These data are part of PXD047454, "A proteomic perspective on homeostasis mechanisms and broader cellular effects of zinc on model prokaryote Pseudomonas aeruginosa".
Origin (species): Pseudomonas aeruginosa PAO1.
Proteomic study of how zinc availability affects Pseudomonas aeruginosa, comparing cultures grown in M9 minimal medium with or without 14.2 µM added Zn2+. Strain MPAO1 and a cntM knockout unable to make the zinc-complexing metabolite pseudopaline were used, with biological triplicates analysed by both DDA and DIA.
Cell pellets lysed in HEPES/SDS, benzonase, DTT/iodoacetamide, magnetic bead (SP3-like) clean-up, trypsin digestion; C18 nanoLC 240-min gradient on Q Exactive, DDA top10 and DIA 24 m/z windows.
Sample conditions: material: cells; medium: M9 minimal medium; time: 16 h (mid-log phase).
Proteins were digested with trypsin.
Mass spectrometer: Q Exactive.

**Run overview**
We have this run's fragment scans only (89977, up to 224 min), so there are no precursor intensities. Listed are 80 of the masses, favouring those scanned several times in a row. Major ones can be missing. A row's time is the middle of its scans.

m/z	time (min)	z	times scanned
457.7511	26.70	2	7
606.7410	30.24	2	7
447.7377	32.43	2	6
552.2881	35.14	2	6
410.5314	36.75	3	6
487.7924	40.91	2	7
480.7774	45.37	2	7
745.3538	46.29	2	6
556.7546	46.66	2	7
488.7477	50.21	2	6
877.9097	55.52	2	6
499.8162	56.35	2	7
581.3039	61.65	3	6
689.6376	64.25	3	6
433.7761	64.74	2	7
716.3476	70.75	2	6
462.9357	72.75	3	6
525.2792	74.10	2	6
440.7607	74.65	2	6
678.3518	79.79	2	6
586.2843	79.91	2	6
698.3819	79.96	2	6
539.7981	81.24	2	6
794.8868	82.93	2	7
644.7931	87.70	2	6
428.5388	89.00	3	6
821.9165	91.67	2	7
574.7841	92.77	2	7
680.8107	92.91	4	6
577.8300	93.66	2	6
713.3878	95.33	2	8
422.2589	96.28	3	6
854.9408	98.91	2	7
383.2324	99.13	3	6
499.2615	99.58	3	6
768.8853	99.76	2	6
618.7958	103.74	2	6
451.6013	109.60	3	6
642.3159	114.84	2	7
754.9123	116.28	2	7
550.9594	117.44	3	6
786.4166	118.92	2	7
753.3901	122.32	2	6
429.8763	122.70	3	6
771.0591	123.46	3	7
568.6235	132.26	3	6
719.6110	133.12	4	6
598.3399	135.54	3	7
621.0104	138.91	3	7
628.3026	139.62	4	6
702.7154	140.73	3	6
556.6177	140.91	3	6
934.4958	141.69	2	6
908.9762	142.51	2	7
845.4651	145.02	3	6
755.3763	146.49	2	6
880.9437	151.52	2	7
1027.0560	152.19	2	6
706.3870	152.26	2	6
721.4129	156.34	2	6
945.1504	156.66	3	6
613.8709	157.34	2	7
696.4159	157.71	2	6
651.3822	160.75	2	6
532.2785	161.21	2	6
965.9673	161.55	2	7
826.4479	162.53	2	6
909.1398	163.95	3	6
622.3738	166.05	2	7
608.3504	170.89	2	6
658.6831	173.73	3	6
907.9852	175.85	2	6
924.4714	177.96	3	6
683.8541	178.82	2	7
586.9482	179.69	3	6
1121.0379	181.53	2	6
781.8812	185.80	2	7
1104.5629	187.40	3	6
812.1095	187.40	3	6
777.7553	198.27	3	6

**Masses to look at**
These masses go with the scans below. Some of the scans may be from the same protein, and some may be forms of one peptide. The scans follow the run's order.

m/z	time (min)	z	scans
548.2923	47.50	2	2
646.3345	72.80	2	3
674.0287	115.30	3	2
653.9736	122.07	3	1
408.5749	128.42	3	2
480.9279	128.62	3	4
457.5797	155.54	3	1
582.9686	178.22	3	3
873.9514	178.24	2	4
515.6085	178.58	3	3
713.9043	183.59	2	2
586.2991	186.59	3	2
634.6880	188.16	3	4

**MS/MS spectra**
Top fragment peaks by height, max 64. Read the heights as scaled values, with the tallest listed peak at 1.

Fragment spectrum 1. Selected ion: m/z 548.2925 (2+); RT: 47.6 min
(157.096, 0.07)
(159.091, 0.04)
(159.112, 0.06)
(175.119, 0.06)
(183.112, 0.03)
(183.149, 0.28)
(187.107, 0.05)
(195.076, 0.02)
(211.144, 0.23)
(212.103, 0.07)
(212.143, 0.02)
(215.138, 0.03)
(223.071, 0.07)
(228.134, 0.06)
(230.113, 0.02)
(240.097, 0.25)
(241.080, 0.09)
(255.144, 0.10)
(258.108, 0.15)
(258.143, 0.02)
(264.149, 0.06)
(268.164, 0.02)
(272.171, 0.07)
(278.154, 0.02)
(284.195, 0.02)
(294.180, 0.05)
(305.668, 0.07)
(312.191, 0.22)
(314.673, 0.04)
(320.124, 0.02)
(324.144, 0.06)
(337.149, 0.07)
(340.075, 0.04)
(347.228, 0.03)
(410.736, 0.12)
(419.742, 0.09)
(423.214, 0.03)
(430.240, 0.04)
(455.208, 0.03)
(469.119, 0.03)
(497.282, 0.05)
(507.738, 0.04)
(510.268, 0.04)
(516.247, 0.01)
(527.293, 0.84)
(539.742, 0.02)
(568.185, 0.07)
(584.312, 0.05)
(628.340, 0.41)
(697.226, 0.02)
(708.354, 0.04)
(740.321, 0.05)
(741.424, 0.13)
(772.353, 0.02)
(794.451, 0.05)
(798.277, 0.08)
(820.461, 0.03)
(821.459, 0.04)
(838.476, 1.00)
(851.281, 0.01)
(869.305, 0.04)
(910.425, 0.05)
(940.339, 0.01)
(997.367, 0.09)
Peak assignments:
175.12 y1
272.17 y2
430.24 y4
527.29 y5
264.15 y5++
628.34 y6
314.67 y6++
741.42 y7
838.48 y8
419.74 y8++
258.11 b2
255.14 y2-NH3
510.27 y5-NH3
305.67 y6-H2O++
820.46 y8-H2O
410.74 y8-H2O++
240.10 b2-H2O
241.08 b2-NH3
337.15 b3-H2O
230.11 a2
183.15 internal PL-CO
211.14 internal PL
215.14 internal LT
294.18 internal PLT-H2O
312.19 internal PLT
821.46 y8-H2O isotope
Leading candidate: EQPLTPSAPR
Assignment confidence: near certain
Other candidates: none
From: ATP-dependent RNA helicase DeaD (deaD, Q9I003)

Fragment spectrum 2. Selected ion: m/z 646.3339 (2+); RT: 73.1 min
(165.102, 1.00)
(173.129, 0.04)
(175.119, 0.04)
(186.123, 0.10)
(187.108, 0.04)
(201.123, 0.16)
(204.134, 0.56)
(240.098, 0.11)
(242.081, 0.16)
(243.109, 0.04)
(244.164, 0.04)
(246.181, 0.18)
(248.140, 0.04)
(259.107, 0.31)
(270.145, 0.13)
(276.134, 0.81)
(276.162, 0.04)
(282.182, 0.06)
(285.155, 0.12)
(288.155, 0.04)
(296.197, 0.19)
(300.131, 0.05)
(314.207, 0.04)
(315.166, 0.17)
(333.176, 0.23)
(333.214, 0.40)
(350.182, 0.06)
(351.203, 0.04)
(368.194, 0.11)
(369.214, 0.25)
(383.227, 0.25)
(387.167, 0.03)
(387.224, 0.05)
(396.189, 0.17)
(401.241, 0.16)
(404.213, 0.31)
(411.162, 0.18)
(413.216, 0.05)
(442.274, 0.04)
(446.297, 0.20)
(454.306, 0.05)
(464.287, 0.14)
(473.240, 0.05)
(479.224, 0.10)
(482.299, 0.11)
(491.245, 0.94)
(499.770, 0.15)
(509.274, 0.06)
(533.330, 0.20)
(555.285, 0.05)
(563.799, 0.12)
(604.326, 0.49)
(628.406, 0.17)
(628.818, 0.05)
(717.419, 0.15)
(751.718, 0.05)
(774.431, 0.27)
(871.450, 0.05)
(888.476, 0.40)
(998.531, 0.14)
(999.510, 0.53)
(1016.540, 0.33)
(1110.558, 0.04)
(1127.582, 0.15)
Peak assignments:
204.13 y2
333.18 y3
404.21 y4
491.25 y5
604.33 y6
717.42 y7
774.43 y8
888.48 y9
1016.54 y10
276.13 b2
186.12 y2-H2O
187.11 y2-NH3
315.17 y3-H2O
473.24 y5-H2O
871.45 y9-NH3
998.53 y10-H2O
999.51 y10-NH3
499.77 y10-H2O++
563.80 y11-H2O++
259.11 b2-NH3
387.17 b3-NH3
248.14 a2
173.13 internal IS-CO
201.12 internal IS
243.11 internal QN
285.16 internal NGL
296.20 internal LIS-H2O
300.13 internal QNG
314.21 internal LIS
413.22 internal QNGL
Leading candidate: FQQNGLISAEGK
Assignment confidence: near certain
Other candidates: none
From: Transcriptional activator protein anr (anr, P23926)

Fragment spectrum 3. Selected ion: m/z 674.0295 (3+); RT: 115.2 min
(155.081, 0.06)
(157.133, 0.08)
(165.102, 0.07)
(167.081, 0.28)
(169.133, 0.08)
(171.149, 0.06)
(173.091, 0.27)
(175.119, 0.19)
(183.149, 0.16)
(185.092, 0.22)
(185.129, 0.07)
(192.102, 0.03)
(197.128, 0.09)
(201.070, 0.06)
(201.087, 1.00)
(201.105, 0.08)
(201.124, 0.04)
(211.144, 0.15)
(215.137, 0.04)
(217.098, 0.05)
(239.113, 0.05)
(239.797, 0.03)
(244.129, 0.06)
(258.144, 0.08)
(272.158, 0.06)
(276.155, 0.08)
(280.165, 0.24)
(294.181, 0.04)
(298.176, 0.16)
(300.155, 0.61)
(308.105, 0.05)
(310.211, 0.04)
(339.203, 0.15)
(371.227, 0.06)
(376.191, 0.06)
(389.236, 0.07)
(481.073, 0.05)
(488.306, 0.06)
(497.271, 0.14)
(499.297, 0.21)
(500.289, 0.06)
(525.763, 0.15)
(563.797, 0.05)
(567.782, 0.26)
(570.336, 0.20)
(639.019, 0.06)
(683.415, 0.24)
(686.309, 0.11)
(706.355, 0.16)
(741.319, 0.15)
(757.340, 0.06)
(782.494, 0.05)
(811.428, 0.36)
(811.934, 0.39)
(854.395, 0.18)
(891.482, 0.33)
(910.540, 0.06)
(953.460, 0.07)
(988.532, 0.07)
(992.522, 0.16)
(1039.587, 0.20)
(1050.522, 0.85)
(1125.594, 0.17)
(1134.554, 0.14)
Peak assignments:
276.16 y2
389.24 y3
488.31 y4
988.53 y9
1125.59 y10
706.36 y13++
811.43 y15++
201.09 b2
300.16 b3
258.14 y2-H2O
371.23 y3-H2O
173.09 a2
272.16 a3
280.17 internal PIS-H2O
298.18 internal PIS
310.21 internal VPI
497.27 internal PISAQ
811.93 y15++ isotope
Leading candidate: AEVVPISAQHGTNLDVLEK
Assignment confidence: near certain
Other candidates: none
From: GTPase Era (era, Q9XCX8)

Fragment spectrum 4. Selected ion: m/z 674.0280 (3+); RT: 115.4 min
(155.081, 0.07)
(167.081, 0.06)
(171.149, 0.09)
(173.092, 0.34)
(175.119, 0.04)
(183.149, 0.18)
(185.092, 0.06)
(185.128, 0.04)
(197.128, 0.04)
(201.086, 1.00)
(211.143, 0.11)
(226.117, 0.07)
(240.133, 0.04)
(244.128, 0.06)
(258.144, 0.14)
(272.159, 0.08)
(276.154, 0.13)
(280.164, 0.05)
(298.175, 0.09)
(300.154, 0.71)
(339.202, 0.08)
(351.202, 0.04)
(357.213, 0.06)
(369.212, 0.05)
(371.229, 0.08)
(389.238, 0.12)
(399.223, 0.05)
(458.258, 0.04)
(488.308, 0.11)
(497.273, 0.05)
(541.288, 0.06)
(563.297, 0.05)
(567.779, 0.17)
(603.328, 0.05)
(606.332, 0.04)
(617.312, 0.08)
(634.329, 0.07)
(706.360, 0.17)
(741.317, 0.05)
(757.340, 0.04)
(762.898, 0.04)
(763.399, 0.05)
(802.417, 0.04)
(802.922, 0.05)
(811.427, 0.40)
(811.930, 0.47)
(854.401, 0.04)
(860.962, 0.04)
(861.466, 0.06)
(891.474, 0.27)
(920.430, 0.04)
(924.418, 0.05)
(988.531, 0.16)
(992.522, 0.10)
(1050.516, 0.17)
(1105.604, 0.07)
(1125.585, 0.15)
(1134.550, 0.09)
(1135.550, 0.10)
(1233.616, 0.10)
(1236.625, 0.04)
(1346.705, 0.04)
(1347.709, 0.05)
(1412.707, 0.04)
The same precursor as scan 3 and at about the same time. Recurring here: that scan's b3, y2, y3, y4, y9, y10, y13++ and y15++.
Peak assignments:
276.15 y2
389.24 y3
488.31 y4
603.33 y5
988.53 y9
1125.59 y10
563.30 y10++
706.36 y13++
762.90 y14++
811.43 y15++
860.96 y16++
201.09 b2
300.15 b3
399.22 b4
258.14 y2-H2O
371.23 y3-H2O
1236.63 y11-NH3
802.42 y15-H2O++
802.92 y15-NH3++
173.09 a2
272.16 a3
183.15 internal PI-CO
197.13 internal VP
211.14 internal PI
280.16 internal PIS-H2O
298.18 internal PIS
369.21 internal PISA
497.27 internal PISAQ
634.33 internal PISAQH
763.40 y14++ isotope
811.93 y15++ isotope
861.47 y16++ isotope
Leading candidate: AEVVPISAQHGTNLDVLEK
Assignment confidence: near certain
Other candidates: none
From: GTPase Era (era, Q9XCX8)

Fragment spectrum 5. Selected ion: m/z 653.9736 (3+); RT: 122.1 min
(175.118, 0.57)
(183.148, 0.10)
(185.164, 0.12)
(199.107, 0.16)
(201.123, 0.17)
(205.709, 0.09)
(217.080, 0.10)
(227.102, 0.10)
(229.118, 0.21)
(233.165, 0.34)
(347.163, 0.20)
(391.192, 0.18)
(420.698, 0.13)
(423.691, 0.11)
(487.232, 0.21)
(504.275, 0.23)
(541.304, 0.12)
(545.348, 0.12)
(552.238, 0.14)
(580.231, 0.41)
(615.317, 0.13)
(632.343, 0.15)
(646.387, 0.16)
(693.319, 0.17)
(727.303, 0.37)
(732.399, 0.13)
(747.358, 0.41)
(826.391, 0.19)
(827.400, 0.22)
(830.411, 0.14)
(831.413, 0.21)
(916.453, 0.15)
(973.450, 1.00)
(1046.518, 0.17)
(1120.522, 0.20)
Peak assignments:
175.12 y1
391.19 y3
504.28 y4
632.34 y5
747.36 y6
973.45 y8
487.23 y8++
1120.52 y9
693.32 b6
347.16 b6++
420.70 b7++
615.32 y5-NH3
183.15 a2
199.11 internal PE-CO
217.08 internal ES
227.10 internal PE
580.23 internal PESEH
727.30 internal PESEHF
Leading candidate: LPESEHFFPEDQITDR
Assignment confidence: near certain
Other candidates: none
From: GTPase Era (era, Q9XCX8)

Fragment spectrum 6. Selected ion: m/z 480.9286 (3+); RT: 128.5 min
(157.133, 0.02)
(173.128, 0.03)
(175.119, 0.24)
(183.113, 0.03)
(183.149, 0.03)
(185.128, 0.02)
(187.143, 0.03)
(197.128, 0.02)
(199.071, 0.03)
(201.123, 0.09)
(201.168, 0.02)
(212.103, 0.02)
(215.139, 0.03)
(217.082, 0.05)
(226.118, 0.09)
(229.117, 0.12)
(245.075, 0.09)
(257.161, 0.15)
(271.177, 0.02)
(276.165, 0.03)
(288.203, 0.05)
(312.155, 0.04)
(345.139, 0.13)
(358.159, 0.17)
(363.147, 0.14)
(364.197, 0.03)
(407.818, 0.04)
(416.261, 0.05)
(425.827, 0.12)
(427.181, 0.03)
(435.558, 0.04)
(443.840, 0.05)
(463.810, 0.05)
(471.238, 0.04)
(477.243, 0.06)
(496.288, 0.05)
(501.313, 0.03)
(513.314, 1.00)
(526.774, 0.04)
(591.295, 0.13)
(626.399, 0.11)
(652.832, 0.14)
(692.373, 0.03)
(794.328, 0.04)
Peak assignments:
175.12 y1
288.20 y2
416.26 y3
513.31 y4
257.16 y4++
626.40 y5
229.12 b2
358.16 b3
271.18 y2-NH3
496.29 y4-NH3
201.12 a2
199.07 internal SE-H2O
217.08 internal SE
226.12 internal PQ
245.08 internal DE
345.14 internal SEQ
Leading candidate: LDELSEQLPQLR
Assignment confidence: near certain
Other candidates: none
From: Transcriptional activator protein anr (anr, P23926)

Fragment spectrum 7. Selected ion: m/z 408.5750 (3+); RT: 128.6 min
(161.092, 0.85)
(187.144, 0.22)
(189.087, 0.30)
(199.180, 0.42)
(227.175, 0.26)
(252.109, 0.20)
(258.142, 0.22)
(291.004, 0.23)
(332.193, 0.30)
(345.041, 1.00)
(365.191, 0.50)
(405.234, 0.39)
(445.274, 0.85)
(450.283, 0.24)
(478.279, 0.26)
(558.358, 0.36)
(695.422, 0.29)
Peak assignments:
332.19 y3
445.27 y4
558.36 y5
695.42 y6
405.23 y7++
189.09 b2
258.14 y2-NH3
161.09 a2
199.18 internal LL-CO
227.18 internal LL
252.11 internal NH
365.19 internal LNH
478.28 internal LLNH
Leading candidate: STLLNHILGQK
Assignment confidence: near certain
Other candidates: none
From: GTPase Era (era, Q9XCX8)

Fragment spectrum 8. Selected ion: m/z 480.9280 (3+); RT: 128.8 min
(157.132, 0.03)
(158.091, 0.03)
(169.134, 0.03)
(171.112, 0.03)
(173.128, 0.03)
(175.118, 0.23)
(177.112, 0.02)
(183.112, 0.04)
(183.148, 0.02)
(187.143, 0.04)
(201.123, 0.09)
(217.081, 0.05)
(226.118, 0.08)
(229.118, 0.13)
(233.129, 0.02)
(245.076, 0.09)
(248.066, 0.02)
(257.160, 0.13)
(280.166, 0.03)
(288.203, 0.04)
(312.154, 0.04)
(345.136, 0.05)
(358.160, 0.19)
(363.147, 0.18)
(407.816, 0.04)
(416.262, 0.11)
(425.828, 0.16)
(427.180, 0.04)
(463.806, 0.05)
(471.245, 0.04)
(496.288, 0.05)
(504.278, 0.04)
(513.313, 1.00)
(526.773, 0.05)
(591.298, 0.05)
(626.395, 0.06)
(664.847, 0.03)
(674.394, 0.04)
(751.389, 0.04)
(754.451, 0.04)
The same precursor as scan 6 and at about the same time. The peaks in common include scan 6's b2, b3, y1, y2, y3, y4, y4++ and y5.
Peak assignments:
175.12 y1
288.20 y2
416.26 y3
513.31 y4
257.16 y4++
626.40 y5
754.45 y6
229.12 b2
358.16 b3
471.25 b4
158.09 y1-NH3
496.29 y4-NH3
201.12 a2
217.08 internal SE
226.12 internal PQ
245.08 internal DE
Leading candidate: LDELSEQLPQLR
Assignment confidence: near certain
Other candidates: none
From: Transcriptional activator protein anr (anr, P23926)

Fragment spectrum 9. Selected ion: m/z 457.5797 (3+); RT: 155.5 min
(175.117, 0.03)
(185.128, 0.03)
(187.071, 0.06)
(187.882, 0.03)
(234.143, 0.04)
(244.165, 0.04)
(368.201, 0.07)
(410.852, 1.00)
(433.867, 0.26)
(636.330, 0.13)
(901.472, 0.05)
Peak assignments: none
Leading candidate: no confident match

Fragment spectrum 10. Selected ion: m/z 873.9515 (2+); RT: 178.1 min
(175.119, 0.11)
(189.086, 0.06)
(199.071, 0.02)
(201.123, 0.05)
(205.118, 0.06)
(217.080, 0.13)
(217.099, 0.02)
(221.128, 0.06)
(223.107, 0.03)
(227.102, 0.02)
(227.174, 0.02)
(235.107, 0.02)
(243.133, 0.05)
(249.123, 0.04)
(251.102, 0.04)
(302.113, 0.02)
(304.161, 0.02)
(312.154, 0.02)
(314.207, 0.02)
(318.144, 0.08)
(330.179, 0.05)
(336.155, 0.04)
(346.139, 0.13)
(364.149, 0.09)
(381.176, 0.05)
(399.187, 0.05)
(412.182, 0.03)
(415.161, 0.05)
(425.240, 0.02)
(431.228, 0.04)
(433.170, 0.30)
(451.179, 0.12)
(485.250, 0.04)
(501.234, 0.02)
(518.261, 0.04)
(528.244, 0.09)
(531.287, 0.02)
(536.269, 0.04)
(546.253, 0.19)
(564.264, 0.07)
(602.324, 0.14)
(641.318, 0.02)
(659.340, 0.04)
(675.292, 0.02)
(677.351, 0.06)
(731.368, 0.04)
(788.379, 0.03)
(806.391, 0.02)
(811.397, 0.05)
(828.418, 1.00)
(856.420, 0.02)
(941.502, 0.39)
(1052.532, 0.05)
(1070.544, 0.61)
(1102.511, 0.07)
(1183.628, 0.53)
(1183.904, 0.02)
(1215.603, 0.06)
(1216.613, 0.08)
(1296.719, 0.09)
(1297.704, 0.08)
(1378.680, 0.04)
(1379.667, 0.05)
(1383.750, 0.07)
Peak assignments:
175.12 y1
304.16 y2
531.29 y4
602.32 y5
731.37 y6
828.42 y7
941.50 y8
1070.54 y9
1183.63 y10
1296.72 y11
1383.75 y12
217.08 b2
364.15 b3
451.18 b4
564.26 b5
677.35 b6
806.39 b7
1216.61 b11
811.40 y7-NH3
1052.53 y9-H2O
199.07 b2-H2O
346.14 b3-H2O
433.17 b4-H2O
546.25 b5-H2O
659.34 b6-H2O
788.38 b7-H2O
189.09 a2
336.16 a3
536.27 a5
201.12 internal SL
221.13 internal TF-CO
227.10 internal PE
227.17 internal LI
235.11 internal FS
243.13 internal IE
249.12 internal TF
314.21 internal SLI
412.18 internal PEAN
Leading candidate: DTFSLIELPEANLER
Assignment confidence: near certain
Other candidates: none
From: ATP-dependent RNA helicase DeaD (deaD, Q9I003)

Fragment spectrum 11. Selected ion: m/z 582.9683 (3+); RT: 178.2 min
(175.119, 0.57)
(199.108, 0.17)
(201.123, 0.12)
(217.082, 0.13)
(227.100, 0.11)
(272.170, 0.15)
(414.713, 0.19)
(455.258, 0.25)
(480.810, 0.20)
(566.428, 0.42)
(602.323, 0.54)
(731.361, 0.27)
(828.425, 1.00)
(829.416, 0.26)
Same neutral mass as scan 10, at another charge and at about the same time. Recurring here: scan 10's b2, y1, y5, y6 and y7.
Peak assignments:
175.12 y1
602.32 y5
731.36 y6
828.43 y7
414.71 y7++
217.08 b2
199.11 internal PE-CO
201.12 internal SL
227.10 internal PE
Leading candidate: DTFSLIELPEANLER
Assignment confidence: very likely
Other candidates: none
From: ATP-dependent RNA helicase DeaD (deaD, Q9I003)

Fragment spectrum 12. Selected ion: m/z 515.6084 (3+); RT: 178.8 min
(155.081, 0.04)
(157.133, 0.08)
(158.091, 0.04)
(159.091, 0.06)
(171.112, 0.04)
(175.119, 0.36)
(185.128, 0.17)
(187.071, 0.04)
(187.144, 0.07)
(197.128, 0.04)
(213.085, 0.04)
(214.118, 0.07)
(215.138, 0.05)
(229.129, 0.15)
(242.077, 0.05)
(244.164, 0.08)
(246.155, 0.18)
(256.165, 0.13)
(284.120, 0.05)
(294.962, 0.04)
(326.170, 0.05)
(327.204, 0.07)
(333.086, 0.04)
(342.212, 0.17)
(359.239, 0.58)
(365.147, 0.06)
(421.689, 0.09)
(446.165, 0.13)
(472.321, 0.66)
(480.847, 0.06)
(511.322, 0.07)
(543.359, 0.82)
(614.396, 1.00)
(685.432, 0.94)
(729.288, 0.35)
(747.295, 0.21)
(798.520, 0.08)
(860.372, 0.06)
Peak assignments:
175.12 y1
246.16 y2
359.24 y3
472.32 y4
543.36 y5
614.40 y6
685.43 y7
798.52 y8
171.11 b2
446.17 b4
747.30 b7
860.37 b8
158.09 y1-NH3
229.13 y2-NH3
342.21 y3-NH3
729.29 b7-H2O
157.13 internal LA-CO
185.13 internal LA
187.07 internal DA
187.14 internal TL-CO
197.13 internal TL-H2O
214.12 internal AAA
215.14 internal TL
256.17 internal LAA
333.09 internal GC[Carbamidomethyl]D
Leading candidate: LGC[Carbamidomethyl]DAETLAAALLAR
Assignment confidence: near certain
Other candidates: none
From: ATP-dependent RNA helicase DeaD (deaD, Q9I003)

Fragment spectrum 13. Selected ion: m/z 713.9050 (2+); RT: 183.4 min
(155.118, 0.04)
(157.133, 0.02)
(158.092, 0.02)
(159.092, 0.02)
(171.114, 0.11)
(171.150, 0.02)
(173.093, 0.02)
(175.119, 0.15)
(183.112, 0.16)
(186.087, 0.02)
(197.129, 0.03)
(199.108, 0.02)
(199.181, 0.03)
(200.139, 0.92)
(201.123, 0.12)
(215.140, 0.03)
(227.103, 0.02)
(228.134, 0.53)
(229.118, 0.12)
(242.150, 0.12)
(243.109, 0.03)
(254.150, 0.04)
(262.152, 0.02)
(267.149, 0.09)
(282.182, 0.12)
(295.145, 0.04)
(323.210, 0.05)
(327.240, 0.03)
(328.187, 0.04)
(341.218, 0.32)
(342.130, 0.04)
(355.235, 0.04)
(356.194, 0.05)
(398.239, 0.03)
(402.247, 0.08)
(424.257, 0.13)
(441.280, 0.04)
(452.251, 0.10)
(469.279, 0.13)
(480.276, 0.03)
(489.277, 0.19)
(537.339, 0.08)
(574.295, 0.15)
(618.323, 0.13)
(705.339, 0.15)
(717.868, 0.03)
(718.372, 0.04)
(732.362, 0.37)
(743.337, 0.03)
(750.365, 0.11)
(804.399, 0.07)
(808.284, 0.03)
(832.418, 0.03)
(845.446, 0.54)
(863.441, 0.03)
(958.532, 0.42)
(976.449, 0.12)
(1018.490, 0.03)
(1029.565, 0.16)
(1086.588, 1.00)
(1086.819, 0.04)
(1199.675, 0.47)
Peak assignments:
175.12 y1
262.15 y2
489.28 y5
618.32 y6
732.36 y7
845.45 y8
958.53 y9
1029.57 y10
1086.59 y11
1199.68 y12
228.13 b2
341.22 b3
398.24 b4
469.28 b5
158.09 y1-NH3
323.21 b3-H2O
452.25 b5-NH3
200.14 a2
441.28 a5
171.11 internal LG
183.11 internal LS-H2O
201.12 internal LS
242.15 internal LGA
355.24 internal LLGA
Leading candidate: NLLGAILNEGGLSR
Assignment confidence: near certain
Other candidates: none
From: ATP-dependent RNA helicase DeaD (deaD, Q9I003)
Probable co-eluting peptide: VEVVTPEDYMGDVMGDLNR (3+, m/z 713.66): b2 229.12, b3 328.19, y3 402.25, y5 574.30, y6 705.34, y7 804.40, y9 976.45

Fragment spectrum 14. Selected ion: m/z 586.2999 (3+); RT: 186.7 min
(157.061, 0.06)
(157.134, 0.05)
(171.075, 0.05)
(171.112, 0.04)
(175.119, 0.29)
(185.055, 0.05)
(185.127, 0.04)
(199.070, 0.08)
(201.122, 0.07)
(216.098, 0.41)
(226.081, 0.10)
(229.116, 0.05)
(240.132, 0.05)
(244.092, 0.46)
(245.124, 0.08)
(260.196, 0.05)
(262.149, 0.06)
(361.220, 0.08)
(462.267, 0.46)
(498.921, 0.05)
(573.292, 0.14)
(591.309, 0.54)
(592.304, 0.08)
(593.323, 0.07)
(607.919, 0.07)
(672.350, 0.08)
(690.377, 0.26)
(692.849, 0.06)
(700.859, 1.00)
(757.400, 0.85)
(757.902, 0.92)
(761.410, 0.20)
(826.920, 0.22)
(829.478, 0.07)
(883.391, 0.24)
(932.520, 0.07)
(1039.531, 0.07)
Peak assignments: none
Leading candidate: unassigned

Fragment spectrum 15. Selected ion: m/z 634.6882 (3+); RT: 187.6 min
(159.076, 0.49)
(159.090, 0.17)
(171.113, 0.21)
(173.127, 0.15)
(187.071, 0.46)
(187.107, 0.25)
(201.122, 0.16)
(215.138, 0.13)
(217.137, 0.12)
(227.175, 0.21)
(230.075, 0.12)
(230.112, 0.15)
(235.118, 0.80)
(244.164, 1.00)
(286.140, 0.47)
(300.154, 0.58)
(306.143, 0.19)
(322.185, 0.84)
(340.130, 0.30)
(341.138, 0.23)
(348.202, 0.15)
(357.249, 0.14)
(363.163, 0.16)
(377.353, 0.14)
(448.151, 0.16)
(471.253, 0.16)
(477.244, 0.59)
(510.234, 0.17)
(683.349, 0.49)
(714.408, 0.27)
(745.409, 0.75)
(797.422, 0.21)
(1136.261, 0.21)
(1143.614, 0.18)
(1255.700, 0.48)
Peak assignments:
244.16 y2
357.25 y3
714.41 y6
1255.70 y10
745.41 y12++
187.07 b2
300.15 b3
159.08 a2
348.20 internal LPH
471.25 internal LTQQ
477.24 internal PHLE
159.09 immonium W
Leading candidate: ADLLPHLEWLTQQLPK
Assignment confidence: very likely
Other candidates: none
From: GTPase Era (era, Q9XCX8)

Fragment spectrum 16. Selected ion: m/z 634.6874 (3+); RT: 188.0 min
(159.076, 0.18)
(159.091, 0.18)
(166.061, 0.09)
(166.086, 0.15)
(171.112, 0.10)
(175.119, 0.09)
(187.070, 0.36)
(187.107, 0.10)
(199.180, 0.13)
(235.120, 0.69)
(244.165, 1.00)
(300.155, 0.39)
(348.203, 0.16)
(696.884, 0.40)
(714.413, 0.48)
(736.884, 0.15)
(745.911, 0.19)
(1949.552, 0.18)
Same precursor as scan 15 and at about the same time. The peaks in common include that scan's b2, b3, y2 and y6.
Peak assignments:
244.17 y2
714.41 y6
696.88 y11++
187.07 b2
300.16 b3
159.08 a2
235.12 internal PH
348.20 internal LPH
159.09 immonium W
Leading candidate: ADLLPHLEWLTQQLPK
Assignment confidence: very likely
Other candidates: none
From: GTPase Era (era, Q9XCX8)

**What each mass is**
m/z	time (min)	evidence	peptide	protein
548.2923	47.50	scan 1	EQPLTPSAPR	deaD
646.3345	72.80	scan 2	FQQNGLISAEGK	anr
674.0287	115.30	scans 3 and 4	AEVVPISAQHGTNLDVLEK	era
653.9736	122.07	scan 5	LPESEHFFPEDQITDR	era
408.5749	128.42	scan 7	STLLNHILGQK	era
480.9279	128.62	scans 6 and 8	LDELSEQLPQLR	anr
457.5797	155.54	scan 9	unknown	-
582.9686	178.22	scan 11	DTFSLIELPEANLER	deaD
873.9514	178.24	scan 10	DTFSLIELPEANLER	deaD
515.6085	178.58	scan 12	LGC[Carbamidomethyl]DAETLAAALLAR	deaD
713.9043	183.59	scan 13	NLLGAILNEGGLSR	deaD
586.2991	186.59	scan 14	unknown	-
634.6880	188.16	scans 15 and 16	ADLLPHLEWLTQQLPK	era

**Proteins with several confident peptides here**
- Scans 1, 10, 11, 12 and 13: 4 peptides of ATP-dependent RNA helicase DeaD (deaD, Q9I003). These scans cover residues 424-438, 453-462, 507-520 and 530-544 of its 567 residues.
- Scans 2, 6 and 8: 2 peptides of Transcriptional activator protein anr (anr, P23926). These scans cover residues 124-135 and 213-224 of its 244 residues.
- Scans 3, 4, 5, 7, 15 and 16: 4 peptides of GTPase Era (era, Q9XCX8). These scans cover residues 28-38, 139-173 and 179-194 of its 305 residues.